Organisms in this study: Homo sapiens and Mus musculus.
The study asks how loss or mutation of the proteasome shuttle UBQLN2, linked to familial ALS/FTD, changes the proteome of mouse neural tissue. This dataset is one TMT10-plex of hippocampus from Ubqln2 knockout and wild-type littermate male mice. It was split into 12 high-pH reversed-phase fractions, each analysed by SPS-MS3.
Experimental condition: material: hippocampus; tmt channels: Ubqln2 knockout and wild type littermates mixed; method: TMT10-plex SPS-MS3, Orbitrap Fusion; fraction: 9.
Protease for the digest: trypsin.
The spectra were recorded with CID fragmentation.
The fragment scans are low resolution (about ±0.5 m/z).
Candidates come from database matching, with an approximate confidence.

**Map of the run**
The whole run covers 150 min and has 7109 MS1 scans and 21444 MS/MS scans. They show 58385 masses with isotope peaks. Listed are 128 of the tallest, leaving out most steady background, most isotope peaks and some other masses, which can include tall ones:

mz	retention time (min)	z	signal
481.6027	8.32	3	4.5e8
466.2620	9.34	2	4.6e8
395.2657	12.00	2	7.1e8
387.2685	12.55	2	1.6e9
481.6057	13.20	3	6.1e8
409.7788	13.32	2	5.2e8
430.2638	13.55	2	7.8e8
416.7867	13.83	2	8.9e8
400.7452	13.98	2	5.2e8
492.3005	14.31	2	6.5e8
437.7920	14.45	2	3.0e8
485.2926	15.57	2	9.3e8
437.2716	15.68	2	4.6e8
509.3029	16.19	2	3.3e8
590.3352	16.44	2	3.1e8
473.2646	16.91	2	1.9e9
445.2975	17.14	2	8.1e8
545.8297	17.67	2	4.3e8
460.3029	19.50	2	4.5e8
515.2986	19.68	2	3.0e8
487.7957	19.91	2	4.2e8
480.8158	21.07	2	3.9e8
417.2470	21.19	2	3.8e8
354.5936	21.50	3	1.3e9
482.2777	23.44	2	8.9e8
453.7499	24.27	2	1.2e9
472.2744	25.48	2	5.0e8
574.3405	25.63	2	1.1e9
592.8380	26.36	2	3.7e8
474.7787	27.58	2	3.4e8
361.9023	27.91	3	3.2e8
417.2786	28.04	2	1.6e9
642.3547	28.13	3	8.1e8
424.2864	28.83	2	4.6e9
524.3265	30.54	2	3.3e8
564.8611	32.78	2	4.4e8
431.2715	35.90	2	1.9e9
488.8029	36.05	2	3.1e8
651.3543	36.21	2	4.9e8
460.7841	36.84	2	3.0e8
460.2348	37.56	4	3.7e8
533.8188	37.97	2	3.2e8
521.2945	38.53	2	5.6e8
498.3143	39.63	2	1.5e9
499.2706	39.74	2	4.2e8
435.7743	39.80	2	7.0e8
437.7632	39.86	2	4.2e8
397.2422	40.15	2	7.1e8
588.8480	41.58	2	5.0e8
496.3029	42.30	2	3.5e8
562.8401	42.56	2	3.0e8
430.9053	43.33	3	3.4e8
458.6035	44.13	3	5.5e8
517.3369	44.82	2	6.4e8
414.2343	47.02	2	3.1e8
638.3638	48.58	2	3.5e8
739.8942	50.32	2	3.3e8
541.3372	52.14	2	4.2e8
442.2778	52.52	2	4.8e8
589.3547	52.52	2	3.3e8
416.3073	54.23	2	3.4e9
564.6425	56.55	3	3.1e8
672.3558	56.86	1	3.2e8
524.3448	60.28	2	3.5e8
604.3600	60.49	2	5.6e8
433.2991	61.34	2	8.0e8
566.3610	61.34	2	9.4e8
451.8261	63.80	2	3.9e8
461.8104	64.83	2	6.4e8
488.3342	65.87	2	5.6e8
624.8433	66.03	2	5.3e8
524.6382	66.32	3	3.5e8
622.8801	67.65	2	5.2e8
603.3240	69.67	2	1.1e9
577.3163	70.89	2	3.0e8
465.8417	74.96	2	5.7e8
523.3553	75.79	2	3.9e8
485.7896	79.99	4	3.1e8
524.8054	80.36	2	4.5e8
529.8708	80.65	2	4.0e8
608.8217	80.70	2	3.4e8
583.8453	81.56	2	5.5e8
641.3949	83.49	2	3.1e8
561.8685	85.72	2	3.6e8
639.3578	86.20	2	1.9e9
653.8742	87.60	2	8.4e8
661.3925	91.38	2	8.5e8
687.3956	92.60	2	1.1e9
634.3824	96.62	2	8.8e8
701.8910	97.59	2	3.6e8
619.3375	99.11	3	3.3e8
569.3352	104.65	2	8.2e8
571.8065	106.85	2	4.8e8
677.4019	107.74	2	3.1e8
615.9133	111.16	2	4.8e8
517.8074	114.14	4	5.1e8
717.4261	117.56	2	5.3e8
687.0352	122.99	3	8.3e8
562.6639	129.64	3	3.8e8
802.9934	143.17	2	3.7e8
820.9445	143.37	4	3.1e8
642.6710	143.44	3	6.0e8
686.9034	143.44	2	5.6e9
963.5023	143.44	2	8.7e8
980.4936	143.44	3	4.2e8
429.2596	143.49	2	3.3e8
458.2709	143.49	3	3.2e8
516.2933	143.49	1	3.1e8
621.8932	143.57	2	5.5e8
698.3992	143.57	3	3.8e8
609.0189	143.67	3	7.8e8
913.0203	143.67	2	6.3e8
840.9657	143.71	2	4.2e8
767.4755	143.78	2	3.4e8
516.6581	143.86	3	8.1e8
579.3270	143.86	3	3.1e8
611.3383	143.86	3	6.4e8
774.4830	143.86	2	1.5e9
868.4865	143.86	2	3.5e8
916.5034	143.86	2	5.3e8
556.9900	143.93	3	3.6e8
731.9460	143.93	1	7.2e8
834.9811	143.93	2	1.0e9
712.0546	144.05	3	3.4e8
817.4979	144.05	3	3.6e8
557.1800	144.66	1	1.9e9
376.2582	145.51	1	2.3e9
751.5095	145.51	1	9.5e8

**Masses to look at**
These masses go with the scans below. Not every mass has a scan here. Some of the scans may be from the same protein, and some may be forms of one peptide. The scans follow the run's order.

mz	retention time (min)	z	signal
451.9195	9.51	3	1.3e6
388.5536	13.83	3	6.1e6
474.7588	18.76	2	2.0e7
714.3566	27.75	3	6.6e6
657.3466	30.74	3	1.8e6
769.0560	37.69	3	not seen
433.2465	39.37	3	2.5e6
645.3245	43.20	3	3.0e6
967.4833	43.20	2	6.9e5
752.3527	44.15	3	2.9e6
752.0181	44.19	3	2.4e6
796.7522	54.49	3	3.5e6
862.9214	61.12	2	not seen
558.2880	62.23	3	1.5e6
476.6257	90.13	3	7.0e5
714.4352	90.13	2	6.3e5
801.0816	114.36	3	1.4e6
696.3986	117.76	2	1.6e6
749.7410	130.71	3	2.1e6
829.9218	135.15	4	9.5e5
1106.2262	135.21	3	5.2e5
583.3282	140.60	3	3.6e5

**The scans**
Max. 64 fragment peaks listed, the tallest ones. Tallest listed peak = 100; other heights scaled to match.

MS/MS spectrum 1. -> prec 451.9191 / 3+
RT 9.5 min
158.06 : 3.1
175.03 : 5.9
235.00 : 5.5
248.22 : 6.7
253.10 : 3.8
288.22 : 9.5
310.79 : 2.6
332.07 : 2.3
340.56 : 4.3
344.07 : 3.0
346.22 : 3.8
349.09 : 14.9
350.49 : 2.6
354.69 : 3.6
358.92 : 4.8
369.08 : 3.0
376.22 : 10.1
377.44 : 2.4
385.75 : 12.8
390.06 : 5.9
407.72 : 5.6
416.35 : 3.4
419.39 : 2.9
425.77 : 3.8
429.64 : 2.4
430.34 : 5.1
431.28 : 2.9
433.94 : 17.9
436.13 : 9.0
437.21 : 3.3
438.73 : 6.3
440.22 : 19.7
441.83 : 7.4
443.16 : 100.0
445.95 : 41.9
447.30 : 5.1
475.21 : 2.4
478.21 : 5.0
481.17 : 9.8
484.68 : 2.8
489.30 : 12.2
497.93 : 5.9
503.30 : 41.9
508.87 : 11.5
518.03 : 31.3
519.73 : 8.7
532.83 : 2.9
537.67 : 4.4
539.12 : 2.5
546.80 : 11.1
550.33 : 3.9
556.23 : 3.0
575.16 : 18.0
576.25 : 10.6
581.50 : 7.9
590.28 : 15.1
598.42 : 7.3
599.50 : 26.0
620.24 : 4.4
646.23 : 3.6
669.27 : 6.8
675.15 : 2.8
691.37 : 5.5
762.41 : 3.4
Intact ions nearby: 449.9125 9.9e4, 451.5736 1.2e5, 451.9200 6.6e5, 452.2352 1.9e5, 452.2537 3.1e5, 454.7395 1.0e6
Leading candidate: (tmt)-RPPGAAPESSR
Confidence in the match: 99%
Protein: Uncharacterized protein C6orf47 homolog (D17h6s53e, Q9Z1R4)
Fragment ions: 503.30 b(8)(2+), 445.95 precursor-18(3+), 575.16 y(5), 590.28 b(10)(2+), 349.09 y(3), 546.80 b(9)(2+), 288.22 y(5)(2+), 436.13 y(9)(2+), 478.21 y(4), 646.23 y(6)

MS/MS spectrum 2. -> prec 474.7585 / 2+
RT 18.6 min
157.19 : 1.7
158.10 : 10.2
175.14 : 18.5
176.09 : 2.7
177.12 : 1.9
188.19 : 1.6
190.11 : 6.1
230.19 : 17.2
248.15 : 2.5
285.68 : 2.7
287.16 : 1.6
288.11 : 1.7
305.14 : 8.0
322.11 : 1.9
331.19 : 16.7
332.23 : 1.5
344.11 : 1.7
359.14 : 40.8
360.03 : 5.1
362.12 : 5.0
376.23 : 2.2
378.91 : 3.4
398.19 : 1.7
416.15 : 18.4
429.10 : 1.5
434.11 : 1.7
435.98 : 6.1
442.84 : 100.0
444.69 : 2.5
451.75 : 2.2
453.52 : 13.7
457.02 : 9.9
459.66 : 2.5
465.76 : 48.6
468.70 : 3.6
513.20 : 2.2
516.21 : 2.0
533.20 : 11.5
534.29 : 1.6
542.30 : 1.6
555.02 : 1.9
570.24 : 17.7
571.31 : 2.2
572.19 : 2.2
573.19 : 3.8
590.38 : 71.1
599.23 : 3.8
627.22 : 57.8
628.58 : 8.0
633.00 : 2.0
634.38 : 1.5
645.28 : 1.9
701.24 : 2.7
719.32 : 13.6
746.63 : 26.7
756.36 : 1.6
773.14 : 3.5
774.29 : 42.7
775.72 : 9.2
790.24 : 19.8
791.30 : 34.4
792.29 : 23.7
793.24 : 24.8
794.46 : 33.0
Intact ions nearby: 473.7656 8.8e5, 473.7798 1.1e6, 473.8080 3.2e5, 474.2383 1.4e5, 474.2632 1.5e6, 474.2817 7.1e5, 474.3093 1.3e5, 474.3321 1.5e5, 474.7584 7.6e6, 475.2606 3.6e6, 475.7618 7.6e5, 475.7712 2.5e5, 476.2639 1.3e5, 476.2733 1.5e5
Leading candidate: (tmt)-EGPGGFR
Confidence in the match: 99%
Protein: Translin-associated protein X (Tsnax, Q9QZE7) (or a close relative)
Fragment ions: 590.38 y(6), 627.22 b(5), 465.76 precursor-18(2+), 774.29 b(6), 359.14 b(1), 175.14 y(1), 416.15 b(2), 570.24 b(4), 331.19 a(1), 533.20 y(5), 158.10 y(1)-17, 305.14 y(2)-17, 360.03 b(1) isotope, 362.12 y(3)-17, 573.19 y(6)-17, 599.23 a(5), 571.31 b(4) isotope, 513.20 b(3), 322.11 y(2), 534.29 y(5) isotope

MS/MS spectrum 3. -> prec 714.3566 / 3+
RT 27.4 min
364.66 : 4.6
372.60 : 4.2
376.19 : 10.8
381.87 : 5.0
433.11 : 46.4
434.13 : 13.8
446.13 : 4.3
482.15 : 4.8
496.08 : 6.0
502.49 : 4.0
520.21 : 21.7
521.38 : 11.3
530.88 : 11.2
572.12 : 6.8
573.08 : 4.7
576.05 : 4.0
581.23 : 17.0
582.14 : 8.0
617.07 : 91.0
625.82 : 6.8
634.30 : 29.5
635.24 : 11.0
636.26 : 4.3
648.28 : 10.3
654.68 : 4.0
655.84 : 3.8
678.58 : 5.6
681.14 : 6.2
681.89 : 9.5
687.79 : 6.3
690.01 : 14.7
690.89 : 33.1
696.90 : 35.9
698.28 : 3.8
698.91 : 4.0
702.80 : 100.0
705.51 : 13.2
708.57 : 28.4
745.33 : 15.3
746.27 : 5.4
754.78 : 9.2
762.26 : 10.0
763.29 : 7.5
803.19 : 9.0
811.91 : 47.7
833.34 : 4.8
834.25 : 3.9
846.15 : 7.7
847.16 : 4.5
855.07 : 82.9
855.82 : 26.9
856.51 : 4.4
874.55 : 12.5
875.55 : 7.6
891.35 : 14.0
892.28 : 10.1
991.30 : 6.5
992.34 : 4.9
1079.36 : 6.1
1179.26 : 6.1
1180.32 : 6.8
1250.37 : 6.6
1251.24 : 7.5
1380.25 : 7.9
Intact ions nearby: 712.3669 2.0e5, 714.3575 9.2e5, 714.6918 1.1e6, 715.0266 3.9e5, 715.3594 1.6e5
Leading candidate: (tmt)-SVC(cam)EQGTSTAEQNSGK(tmt)
Confidence in the match: 99%
Protein: TP53-binding protein 1 (Tp53bp1, P70399)
Fragment ions: 855.07 b(14)(2+), 433.11 y(2), 634.30 y(4), 708.57 precursor-18(3+), 520.21 y(3), 581.23 b(9)-18(2+), 745.33 y(5)-17 or b(12)-18(2+), 891.35 y(6), 434.13 y(2) isotope, 874.55 b(15)-18(2+), 530.88 b(8)-18(2+), 635.24 y(4) isotope, 376.19 y(1), 892.28 y(6) isotope, 762.26 y(5), 754.78 b(12)(2+), 625.82 b(10)(2+), 1250.37 b(10), 991.30 b(7), 992.34 b(7) isotope, 833.34 b(5), 654.68 y(11)(2+)

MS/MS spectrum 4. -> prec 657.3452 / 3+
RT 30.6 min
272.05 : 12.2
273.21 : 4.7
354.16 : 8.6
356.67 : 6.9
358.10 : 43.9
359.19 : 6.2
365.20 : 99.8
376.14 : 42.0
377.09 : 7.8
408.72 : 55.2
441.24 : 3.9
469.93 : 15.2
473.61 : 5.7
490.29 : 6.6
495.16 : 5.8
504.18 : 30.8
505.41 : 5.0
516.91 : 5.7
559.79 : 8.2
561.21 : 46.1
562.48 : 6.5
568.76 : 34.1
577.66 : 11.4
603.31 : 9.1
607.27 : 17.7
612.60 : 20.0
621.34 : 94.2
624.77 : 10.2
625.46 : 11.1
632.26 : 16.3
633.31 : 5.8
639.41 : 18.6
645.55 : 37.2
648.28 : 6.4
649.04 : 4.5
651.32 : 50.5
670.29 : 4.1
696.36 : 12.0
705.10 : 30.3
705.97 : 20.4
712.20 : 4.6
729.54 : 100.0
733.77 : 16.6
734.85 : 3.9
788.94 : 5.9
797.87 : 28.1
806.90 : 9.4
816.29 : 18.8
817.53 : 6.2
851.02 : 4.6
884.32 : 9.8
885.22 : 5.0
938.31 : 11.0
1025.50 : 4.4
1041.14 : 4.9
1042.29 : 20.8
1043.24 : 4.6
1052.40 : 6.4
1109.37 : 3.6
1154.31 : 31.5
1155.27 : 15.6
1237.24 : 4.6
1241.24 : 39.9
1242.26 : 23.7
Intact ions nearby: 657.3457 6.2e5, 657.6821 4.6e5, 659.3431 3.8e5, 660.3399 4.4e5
Leading candidate: (tmt)-QPPPSDSSESPAGQK(tmt)
Confidence in the match: 99%
Protein: Sorbin and SH3 domain-containing protein 1 (Sorbs1, Q62417)
Fragment ions: 365.20 y(5)(2+), 621.34 b(10)(2+), 408.72 y(6)(2+), 651.32 precursor-18(3+), 561.21 y(3), 358.10 b(1), 376.14 y(1), 568.76 b(9)-18(2+), 1154.31 b(9), 504.18 y(2), 705.10 b(12)(2+), 797.87 b(14)(2+) or y(14)-18(2+), 816.29 y(6), 733.77 b(13)(2+), 632.26 y(4), 1155.27 b(9) isotope, 469.93 b(7)(2+), 696.36 b(12)-18(2+), 577.66 b(9)(2+), 938.31 b(7), 806.90 y(14)(2+), 377.09 y(1) isotope, 788.94 b(14)-18(2+), 633.31 y(4) isotope, 473.61 y(7)(2+), 516.91 y(8)(2+), 712.20 y(5)-17, 1025.50 b(8)

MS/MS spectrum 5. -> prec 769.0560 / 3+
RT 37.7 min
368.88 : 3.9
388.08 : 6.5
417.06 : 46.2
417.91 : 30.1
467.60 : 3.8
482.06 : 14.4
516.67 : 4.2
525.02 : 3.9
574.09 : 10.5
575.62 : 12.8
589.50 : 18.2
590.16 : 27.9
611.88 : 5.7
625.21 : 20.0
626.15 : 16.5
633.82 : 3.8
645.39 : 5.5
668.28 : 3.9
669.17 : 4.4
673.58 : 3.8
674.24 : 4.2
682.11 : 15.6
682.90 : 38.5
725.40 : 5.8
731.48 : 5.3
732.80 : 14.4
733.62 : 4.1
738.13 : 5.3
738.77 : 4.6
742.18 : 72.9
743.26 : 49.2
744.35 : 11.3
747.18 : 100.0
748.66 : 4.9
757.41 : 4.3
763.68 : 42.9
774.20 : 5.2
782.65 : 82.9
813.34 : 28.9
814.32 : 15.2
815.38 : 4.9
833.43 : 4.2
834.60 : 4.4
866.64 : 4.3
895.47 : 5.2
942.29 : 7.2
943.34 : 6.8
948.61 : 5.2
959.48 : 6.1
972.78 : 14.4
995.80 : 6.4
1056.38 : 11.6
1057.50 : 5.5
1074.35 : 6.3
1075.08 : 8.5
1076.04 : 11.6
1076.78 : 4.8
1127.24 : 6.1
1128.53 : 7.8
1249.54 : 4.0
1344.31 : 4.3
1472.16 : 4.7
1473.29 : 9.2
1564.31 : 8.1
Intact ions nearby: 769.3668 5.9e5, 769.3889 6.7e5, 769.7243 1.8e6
Leading candidate: (tmt)-K(tmt)MDESEANEAPAGEAAAR
Confidence in the match: 99%
Protein: Oxidation resistance protein 1 (Oxr1, Q4KMM3)
Fragment ions: 747.18 b(9)(2+), 782.65 b(10)(2+), 742.18 y(8), 417.06 b(3)(2+), 813.34 y(9), 590.16 b(6)(2+), 625.21 b(7)(2+), 682.11 b(8)(2+), 814.32 y(9) isotope, 482.06 b(4)(2+), 1056.38 y(11), 574.09 y(6), 942.29 y(10), 388.08 y(4), 1127.24 y(12), 959.48 b(14)(2+), 645.39 y(7), 1057.50 y(11) isotope, 866.64 b(12)(2+), 833.43 b(3), 1249.54 b(7)

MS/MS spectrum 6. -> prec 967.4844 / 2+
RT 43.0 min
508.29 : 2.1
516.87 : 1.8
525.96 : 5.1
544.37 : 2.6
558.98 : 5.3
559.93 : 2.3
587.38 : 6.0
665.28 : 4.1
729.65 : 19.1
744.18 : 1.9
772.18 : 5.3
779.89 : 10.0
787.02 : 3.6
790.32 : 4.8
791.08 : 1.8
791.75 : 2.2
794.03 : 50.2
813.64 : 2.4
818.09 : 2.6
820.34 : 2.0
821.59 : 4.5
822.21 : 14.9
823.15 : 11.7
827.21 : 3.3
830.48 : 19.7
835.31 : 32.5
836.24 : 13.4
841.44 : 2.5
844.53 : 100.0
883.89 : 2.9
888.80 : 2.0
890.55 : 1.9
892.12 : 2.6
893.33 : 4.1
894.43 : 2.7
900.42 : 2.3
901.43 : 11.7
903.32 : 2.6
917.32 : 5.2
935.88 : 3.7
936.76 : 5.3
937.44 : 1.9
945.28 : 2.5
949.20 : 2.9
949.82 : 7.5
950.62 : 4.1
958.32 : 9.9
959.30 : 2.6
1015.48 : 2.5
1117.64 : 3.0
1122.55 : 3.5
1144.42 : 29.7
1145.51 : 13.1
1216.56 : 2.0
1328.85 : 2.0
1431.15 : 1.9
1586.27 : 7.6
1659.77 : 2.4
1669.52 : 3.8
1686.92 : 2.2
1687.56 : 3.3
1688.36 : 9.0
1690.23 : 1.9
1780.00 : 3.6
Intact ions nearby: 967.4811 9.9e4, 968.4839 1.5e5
Leading candidate: (tmt)-K(tmt)GQEGGEPSEETPM
Confidence in the match: 99%
Protein: P2Y purinoceptor 12 (P2ry12, Q9CPV9)
Fragment ions: 844.53 b(12)(2+), 794.03 b(11)(2+), 835.31 b(12)-18(2+), 1144.42 b(7), 729.65 b(10)(2+), 1145.51 b(7) isotope, 901.43 b(4), 587.38 b(1), 790.32 y(7), 1687.56 b(12), 1015.48 b(6), 1659.77 a(12)

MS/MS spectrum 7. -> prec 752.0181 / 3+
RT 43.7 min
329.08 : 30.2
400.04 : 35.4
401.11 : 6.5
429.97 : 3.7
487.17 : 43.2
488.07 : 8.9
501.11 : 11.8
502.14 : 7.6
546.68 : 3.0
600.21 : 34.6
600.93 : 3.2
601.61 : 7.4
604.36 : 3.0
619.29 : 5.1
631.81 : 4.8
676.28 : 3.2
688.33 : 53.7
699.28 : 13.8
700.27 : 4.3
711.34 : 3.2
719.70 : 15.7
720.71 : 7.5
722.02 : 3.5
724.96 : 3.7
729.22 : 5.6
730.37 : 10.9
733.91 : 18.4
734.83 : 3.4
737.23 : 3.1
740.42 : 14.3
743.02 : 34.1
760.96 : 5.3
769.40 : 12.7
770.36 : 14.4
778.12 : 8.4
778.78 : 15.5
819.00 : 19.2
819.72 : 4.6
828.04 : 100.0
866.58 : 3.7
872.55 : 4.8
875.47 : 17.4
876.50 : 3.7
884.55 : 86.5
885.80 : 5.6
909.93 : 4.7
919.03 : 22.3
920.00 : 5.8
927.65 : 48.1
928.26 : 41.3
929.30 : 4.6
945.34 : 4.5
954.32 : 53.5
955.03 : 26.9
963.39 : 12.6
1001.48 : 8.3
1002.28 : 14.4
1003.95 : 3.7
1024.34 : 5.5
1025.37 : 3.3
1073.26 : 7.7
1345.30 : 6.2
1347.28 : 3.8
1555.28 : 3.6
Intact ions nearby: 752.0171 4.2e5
Leading candidate: (tmt)-AC(cam)SAC(cam)SGTSGDNSAVISAPGR
Confidence in the match: 90%
Protein: 3',5'-cyclic-AMP phosphodiesterase 4A (Pde4a, O89084)
Fragment ions: 828.04 b(15)(2+), 884.55 b(16)(2+), 954.32 b(18)-18(2+), 927.65 b(17)(2+), 487.17 y(5), 400.04 y(4), 600.21 y(6), 743.02 b(13)(2+), 329.08 y(3), 919.03 b(17)-18(2+), 733.91 b(13)-18(2+), 875.47 b(16)-18(2+), 778.78 b(14)(2+), 770.36 y(8), 699.28 y(7), 769.40 b(14)-18(2+), 963.39 b(18)(2+), 488.07 y(5) isotope, 401.11 y(4) isotope, 729.22 y(16)-18(2+), 1024.34 b(8), 619.29 b(4), 700.27 y(7) isotope, 1025.37 b(8) isotope

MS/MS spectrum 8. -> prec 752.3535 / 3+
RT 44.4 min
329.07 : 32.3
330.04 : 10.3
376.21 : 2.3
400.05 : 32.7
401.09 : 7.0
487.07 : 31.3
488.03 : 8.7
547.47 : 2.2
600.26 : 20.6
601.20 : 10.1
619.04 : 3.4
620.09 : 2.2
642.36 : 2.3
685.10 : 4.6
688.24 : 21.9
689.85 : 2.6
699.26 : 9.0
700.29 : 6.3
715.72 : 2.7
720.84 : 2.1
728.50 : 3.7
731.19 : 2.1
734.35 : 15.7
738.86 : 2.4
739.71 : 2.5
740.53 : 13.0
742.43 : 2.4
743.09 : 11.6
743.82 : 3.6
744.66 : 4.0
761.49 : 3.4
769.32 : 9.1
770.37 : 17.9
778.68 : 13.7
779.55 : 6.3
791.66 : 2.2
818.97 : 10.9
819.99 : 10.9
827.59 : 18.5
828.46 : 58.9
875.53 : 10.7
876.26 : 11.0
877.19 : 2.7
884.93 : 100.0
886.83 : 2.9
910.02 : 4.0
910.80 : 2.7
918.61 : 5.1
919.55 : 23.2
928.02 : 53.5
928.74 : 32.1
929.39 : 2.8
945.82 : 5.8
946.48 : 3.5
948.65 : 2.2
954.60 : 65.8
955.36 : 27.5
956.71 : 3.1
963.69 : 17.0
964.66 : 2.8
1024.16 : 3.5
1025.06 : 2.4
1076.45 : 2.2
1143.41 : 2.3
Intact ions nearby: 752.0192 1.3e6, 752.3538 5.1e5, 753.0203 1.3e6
Leading candidate: (tmt)-AC(cam)SAC(cam)SGTSGDNSAVISAPGR with an M+1 precursor
Confidence in the match: 90%
Alternatives: (tmt)-AC(cam)SAC(cam)SGTSGDN(deam)SAVISAPGR 10%
Protein: 3',5'-cyclic-AMP phosphodiesterase 4A (Pde4a, O89084)
Fragment ions (best match): 954.60 b(18)-18(2+), 928.02 b(17)(2+), 400.05 y(4), 329.07 y(3), 487.07 y(5), 600.26 y(6), 827.59 b(15)(2+), 770.37 y(8), 963.69 b(18)(2+), 778.68 b(14)(2+), 743.09 b(13)(2+), 875.53 b(16)-18(2+), 769.32 b(14)-18(2+), 699.26 y(7), 488.03 y(5) isotope, 401.09 y(4) isotope, 642.36 b(11)(2+), 1143.41 y(12)

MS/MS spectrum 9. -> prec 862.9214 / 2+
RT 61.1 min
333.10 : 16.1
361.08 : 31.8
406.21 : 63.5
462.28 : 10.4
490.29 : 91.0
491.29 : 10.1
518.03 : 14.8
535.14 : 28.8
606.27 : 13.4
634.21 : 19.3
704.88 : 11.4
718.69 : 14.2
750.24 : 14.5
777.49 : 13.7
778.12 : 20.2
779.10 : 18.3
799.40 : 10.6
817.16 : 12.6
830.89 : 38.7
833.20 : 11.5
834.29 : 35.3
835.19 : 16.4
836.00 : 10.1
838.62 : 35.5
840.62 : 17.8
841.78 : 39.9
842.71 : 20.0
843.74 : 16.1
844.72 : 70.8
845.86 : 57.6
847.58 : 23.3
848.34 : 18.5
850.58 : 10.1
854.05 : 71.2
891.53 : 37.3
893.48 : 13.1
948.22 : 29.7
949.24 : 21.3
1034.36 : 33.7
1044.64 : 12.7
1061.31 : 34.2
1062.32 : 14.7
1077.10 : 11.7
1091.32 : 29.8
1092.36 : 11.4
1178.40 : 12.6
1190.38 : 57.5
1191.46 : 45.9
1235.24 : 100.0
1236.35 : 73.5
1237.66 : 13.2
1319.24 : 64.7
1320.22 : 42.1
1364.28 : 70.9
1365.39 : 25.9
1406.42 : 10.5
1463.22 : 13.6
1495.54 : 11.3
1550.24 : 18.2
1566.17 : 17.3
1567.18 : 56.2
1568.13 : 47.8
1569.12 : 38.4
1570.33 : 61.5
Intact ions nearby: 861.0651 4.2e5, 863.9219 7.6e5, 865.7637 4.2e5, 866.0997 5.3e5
Leading candidate: (tmt)-MEGSGSLGLEESGSR
Confidence in the match: 99%
Protein: Nuclear inhibitor of protein phosphatase 1 (Ppp1r8, Q8R3G1)
Fragment ions: 1235.24 y(13), 490.29 b(2), 1236.35 y(13) isotope, 854.05 precursor-18(2+), 1364.28 y(14), 1319.24 b(11), 406.21 y(4), 1190.38 b(10), 1191.46 b(10) isotope, 1320.22 b(11) isotope, 834.29 y(8), 1061.31 b(9), 1034.36 y(10), 361.08 b(1), 1091.32 y(11), 948.22 b(8), 535.14 y(5), 1365.39 y(14) isotope, 949.24 b(8) isotope, 778.12 b(6), 634.21 b(4), 835.19 y(8) isotope, 333.10 a(1), 518.03 y(5)-17 or y(10)(2+), 1062.32 b(9) isotope, 750.24 a(6), 606.27 a(4), 817.16 y(8)-17, 1178.40 y(12), 1092.36 y(11) isotope, 1406.42 b(12), 462.28 a(2), 491.29 b(2) isotope

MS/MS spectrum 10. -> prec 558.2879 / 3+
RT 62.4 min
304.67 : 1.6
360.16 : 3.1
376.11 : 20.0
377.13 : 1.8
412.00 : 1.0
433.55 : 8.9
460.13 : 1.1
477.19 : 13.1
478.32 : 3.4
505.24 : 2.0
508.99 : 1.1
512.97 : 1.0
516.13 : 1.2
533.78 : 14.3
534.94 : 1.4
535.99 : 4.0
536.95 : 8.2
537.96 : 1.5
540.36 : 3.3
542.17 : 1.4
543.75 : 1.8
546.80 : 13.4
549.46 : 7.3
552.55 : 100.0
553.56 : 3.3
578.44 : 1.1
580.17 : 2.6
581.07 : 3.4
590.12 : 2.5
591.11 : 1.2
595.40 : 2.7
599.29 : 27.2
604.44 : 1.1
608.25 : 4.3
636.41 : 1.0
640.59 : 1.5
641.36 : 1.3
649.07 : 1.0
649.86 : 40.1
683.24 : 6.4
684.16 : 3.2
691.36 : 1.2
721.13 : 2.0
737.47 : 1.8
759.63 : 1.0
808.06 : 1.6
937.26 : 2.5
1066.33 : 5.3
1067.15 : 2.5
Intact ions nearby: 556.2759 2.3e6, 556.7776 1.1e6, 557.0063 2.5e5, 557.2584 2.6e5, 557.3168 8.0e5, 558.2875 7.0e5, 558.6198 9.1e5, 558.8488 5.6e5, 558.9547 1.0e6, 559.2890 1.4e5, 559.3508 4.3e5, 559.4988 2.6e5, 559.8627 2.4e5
Leading candidate: unknown

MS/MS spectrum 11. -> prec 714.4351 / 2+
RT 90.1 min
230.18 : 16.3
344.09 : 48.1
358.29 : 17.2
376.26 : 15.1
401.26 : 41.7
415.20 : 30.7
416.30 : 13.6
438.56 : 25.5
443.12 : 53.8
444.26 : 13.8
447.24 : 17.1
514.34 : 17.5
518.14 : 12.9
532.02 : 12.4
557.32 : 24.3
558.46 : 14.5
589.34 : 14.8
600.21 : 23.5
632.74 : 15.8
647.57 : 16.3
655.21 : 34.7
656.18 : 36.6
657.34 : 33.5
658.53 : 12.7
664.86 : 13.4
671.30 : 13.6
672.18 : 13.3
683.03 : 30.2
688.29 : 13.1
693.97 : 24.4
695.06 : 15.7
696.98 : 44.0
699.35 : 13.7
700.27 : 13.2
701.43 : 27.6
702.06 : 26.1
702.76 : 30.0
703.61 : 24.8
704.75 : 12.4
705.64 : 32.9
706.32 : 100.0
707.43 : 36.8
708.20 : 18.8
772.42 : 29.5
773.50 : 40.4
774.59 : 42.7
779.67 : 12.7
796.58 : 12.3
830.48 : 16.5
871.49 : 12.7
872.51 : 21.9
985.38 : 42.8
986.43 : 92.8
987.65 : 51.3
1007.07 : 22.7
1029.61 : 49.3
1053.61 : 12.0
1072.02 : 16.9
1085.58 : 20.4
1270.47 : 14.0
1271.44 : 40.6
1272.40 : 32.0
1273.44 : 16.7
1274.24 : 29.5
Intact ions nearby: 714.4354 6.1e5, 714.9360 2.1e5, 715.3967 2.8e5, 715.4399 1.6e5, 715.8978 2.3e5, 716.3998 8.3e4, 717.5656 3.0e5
Leading candidate: (tmt)-NVPDALAAAK(tmt)
Confidence in the match: 99%
Protein: PH domain leucine-rich repeat-containing protein phosphatase 1 (Phlpp1, Q8CHE4)
Fragment ions: 443.12 b(2), 344.09 b(1), 985.38 y(8), 773.50 y(6), 655.21 b(4), 705.64 precursor-18(2+), 415.20 a(2), 447.24 y(2), 376.26 y(1), 589.34 y(4), 444.26 b(2) isotope, 518.14 y(3)

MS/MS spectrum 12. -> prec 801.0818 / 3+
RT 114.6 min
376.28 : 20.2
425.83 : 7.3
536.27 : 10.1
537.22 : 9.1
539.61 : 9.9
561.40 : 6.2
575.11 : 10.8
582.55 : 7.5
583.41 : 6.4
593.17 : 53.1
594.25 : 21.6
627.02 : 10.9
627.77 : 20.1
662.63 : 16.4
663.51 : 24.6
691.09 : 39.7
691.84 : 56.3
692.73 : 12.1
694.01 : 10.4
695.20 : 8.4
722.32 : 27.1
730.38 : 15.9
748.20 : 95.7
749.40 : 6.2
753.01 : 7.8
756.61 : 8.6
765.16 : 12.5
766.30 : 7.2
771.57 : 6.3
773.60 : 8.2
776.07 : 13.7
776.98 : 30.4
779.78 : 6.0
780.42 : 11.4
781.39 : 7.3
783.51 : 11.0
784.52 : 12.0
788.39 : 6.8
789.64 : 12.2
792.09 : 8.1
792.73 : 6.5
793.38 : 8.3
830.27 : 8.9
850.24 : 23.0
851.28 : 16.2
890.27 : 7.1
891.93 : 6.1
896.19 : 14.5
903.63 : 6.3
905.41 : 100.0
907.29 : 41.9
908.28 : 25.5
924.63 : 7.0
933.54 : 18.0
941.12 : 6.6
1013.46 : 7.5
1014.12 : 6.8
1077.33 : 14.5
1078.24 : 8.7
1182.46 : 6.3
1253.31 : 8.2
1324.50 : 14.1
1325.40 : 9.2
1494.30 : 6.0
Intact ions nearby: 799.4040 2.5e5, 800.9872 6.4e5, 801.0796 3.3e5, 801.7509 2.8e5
Leading candidate: (tmt)-TYSIGVC(cam)TAAAGLGQEGC(cam)K(tmt)
Confidence in the match: 99%
Protein: Cation-independent mannose-6-phosphate receptor (Igf2r, Q07113)
Fragment ions: 905.41 b(16)(2+), 748.20 b(13)(2+), 691.84 b(12)(2+), 593.17 y(3), 907.29 y(6), 722.32 y(4), 908.28 y(6) isotope, 850.24 y(5) or b(6), 594.25 y(3) isotope, 376.28 y(1) or b(5)(2+), 627.77 b(10)(2+), 933.54 b(17)(2+), 662.63 b(11)(2+), 1077.33 y(8), 1324.50 b(11), 776.07 y(13)(2+) or b(14)(2+), 575.11 y(9)(2+) or y(3)-18, 536.27 y(2), 1325.40 b(11) isotope, 1078.24 y(8) isotope, 1253.31 b(10), 1013.46 b(18)(2+), 582.55 b(9)-18(2+), 890.27 y(6)-17, 1182.46 b(9)

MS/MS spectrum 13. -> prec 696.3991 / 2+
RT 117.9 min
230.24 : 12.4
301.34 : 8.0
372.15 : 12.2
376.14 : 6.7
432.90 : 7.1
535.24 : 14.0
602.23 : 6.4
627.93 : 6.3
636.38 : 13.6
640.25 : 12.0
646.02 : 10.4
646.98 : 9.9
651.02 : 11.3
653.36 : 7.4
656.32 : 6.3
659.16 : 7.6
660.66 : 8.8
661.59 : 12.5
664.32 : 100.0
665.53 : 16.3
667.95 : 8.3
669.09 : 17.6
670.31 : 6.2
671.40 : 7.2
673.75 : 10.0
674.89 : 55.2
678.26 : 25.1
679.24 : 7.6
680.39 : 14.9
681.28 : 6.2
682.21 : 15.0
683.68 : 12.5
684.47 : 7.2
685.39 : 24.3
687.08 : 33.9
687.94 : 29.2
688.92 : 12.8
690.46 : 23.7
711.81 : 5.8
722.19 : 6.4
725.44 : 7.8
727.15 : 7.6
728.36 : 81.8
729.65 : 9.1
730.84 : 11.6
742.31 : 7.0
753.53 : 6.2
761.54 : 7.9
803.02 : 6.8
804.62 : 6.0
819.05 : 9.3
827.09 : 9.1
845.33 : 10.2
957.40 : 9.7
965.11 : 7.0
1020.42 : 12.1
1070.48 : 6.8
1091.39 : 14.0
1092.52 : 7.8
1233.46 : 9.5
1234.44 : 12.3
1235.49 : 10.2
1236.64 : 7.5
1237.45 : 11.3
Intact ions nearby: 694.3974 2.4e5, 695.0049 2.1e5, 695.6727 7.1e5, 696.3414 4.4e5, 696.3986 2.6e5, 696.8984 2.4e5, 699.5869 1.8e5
Leading candidate: (tmt)-AAYEPPVLFR
Confidence in the match: 85%
Protein: Biogenesis of lysosome-related organelles complex 1 subunit 4 (Bloc1s4, Q8VED2)
Fragment ions: 664.32 b(4), 728.36 y(6), 687.08 precursor-18(2+), 1091.39 y(9), 535.24 b(3), 372.15 b(2), 1020.42 y(8), 957.40 b(7), 1092.52 y(9) isotope, 1070.48 b(8)

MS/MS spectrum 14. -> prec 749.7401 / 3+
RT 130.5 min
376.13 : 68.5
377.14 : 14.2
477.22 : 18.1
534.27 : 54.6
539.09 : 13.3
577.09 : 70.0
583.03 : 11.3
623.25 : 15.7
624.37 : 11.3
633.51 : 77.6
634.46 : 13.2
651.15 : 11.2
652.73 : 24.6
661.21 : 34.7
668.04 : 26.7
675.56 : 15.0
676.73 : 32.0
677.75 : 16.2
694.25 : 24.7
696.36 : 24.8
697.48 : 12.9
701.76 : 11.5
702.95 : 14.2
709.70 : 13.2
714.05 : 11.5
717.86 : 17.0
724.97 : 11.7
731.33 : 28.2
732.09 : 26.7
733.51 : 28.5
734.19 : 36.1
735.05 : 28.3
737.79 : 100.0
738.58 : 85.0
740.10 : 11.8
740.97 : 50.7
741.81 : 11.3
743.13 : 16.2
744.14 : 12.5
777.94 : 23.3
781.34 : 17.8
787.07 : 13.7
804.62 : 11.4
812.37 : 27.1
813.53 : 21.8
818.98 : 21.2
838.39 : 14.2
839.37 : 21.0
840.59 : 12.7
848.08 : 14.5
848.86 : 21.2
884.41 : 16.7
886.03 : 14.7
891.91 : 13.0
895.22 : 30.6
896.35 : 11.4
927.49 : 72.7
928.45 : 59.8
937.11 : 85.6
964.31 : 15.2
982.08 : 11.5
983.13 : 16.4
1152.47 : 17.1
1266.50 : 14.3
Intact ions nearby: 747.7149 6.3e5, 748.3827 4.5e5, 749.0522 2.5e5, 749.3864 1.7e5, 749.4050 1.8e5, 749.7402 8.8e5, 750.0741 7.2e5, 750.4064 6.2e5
Leading candidate: (tmt)-ELLQVDPGALSGGSC(cam)GTK(tmt)
Confidence in the match: 99%
Protein: Signal-induced proliferation-associated 1-like protein 3 (Sipa1l3, G3X9J0)
Fragment ions: 633.51 b(10)(2+), 927.49 b(6) or b(17)-18(2+), 577.09 b(9)(2+), 376.13 y(1), 534.27 y(3), 734.19 b(13)(2+), 661.21 y(12)(2+), 676.73 b(11)(2+), 895.22 y(7), 812.37 b(5), 696.36 b(12)-18(2+) or b(4)-17, 694.25 y(4), 477.22 y(2), 781.34 y(5), 1152.47 b(9), 964.31 y(8)-18, 886.03 b(16)(2+), 377.14 y(1) isotope, 838.39 y(6), 724.97 b(13)-18(2+), 896.35 y(7) isotope

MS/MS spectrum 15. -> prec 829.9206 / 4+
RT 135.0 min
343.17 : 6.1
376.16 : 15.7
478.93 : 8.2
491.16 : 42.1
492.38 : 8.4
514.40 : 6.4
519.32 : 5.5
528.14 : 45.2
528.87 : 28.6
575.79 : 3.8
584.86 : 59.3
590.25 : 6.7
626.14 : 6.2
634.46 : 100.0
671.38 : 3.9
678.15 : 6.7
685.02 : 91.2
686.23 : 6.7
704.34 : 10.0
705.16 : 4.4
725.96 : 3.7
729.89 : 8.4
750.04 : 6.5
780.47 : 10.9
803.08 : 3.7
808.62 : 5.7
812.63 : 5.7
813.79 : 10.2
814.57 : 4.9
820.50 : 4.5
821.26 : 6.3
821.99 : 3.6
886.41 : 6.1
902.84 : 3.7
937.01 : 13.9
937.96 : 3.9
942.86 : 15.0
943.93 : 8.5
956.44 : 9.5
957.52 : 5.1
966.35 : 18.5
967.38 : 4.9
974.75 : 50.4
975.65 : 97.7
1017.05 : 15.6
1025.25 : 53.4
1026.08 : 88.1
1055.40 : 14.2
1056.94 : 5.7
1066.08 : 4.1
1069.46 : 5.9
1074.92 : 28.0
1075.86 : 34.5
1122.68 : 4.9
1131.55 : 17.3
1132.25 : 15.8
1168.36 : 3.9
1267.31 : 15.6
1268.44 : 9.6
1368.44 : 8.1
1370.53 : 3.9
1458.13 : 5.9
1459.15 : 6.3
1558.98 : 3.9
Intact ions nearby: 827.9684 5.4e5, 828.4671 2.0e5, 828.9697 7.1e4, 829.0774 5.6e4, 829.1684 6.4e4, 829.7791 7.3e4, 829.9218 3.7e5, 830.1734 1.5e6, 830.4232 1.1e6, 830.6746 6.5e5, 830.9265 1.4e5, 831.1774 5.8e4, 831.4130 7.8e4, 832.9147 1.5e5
Leading candidate: (tmt)-LPADSENVLVTPSQDDQVEMSQNVDK(tmt)
Confidence in the match: 90%
Protein: TP53-binding protein 1 (Tp53bp1, P70399)
Fragment ions: 634.46 b(10)(2+), 685.02 b(11)(2+), 584.86 b(9)(2+), 1025.25 y(16)(2+), 974.75 y(15)(2+), 528.14 b(8)(2+), 491.16 y(2), 1074.92 y(17)(2+), 966.35 y(15)-17(2+) or y(15)-18(2+), 1131.55 y(18)(2+), 376.16 y(1), 1055.40 b(8), 704.34 y(4), 956.44 b(7), 590.25 y(3), 626.14 b(4), 343.17 b(1), 1069.46 b(18)(2+), 957.52 b(7) isotope, 705.16 y(4) isotope, 1066.08 y(17)-18(2+)

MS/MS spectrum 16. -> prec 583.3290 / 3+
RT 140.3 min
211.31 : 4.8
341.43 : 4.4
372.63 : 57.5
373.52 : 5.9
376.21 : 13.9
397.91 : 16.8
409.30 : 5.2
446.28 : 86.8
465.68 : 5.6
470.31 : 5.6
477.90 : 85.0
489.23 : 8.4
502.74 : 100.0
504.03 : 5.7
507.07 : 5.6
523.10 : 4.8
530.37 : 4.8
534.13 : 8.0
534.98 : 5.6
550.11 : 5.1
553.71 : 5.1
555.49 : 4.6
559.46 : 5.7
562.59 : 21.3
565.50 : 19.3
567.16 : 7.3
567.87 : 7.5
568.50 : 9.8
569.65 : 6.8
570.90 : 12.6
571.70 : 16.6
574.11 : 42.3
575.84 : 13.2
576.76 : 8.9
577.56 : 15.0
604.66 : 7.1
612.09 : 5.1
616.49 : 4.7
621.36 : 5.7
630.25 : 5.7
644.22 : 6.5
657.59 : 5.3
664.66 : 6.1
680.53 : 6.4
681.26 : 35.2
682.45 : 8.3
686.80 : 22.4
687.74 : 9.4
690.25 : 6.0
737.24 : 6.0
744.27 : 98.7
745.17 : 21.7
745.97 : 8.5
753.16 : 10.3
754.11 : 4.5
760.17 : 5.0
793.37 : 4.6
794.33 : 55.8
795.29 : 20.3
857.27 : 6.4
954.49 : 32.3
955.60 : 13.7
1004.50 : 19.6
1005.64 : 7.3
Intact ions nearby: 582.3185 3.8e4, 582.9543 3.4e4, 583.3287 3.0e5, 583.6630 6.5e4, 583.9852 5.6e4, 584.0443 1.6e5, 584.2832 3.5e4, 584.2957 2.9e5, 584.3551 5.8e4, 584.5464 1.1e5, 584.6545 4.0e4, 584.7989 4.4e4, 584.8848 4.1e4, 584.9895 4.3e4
Leading candidate: (tmt)-APPADLPLPGGAWTR
Confidence in the match: 90%
Protein: PH domain leucine-rich repeat-containing protein phosphatase 1 (Phlpp1, Q8CHE4)
Fragment ions: 502.74 b(8)(2+), 744.27 y(7), 446.28 b(7)(2+), 477.90 y(9)(2+), 372.63 y(7)(2+), 794.33 b(6), 681.26 b(5), 954.49 y(9), 745.17 y(7) isotope, 795.29 b(6) isotope, 1004.50 b(8), 577.56 precursor-18(3+), 955.60 y(9) isotope, 570.90 b(10)-18(2+), 682.45 b(5) isotope, 534.13 y(10)(2+), 1005.64 b(8) isotope, 630.25 y(6)-17

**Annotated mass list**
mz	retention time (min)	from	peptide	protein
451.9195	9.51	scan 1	(tmt)-RPPGAAPESSR	D17h6s53e
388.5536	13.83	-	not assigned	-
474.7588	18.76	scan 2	(tmt)-EGPGGFR	Tsnax (or a close relative)
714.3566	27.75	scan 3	(tmt)-SVC(cam)EQGTSTAEQNSGK(tmt)	Tp53bp1
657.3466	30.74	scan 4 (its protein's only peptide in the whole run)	(tmt)-QPPPSDSSESPAGQK(tmt)	Sorbs1 (rests on one peptide)
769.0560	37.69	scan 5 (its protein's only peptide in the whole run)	(tmt)-K(tmt)MDESEANEAPAGEAAAR	Oxr1 (rests on one peptide)
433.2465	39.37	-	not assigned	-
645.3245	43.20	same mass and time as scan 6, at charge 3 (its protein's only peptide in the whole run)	(tmt)-K(tmt)GQEGGEPSEETPM	P2ry12 (rests on one peptide)
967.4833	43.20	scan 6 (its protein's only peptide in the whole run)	(tmt)-K(tmt)GQEGGEPSEETPM	P2ry12 (rests on one peptide)
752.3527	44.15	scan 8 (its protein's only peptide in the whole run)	(tmt)-AC(cam)SAC(cam)SGTSGDNSAVISAPGR with an M+1 precursor	Pde4a (rests on one peptide)
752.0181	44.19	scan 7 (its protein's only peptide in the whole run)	(tmt)-AC(cam)SAC(cam)SGTSGDNSAVISAPGR	Pde4a (rests on one peptide)
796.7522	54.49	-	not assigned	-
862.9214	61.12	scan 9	(tmt)-MEGSGSLGLEESGSR	Ppp1r8
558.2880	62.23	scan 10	not assigned	-
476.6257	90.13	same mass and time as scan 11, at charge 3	(tmt)-NVPDALAAAK(tmt)	Phlpp1
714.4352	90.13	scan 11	(tmt)-NVPDALAAAK(tmt)	Phlpp1
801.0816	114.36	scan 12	(tmt)-TYSIGVC(cam)TAAAGLGQEGC(cam)K(tmt)	Igf2r
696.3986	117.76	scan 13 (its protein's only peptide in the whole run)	(tmt)-AAYEPPVLFR	Bloc1s4 (rests on one peptide)
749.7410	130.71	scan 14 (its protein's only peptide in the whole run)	(tmt)-ELLQVDPGALSGGSC(cam)GTK(tmt)	Sipa1l3 (rests on one peptide)
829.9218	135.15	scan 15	(tmt)-LPADSENVLVTPSQDDQVEMSQNVDK(tmt)	Tp53bp1
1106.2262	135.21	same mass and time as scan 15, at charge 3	(tmt)-LPADSENVLVTPSQDDQVEMSQNVDK(tmt)	Tp53bp1
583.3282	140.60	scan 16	(tmt)-APPADLPLPGGAWTR	Phlpp1

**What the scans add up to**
- Scans 3 and 15: 2 peptides of TP53-binding protein 1 (Tp53bp1, P70399). These scans cover residues 559-584 and 1173-1188 of its 1969 residues.
- Scans 11 and 16: 2 peptides of PH domain leucine-rich repeat-containing protein phosphatase 1 (Phlpp1, Q8CHE4). These scans cover residues 266-280 and 1347-1356 of its 1687 residues.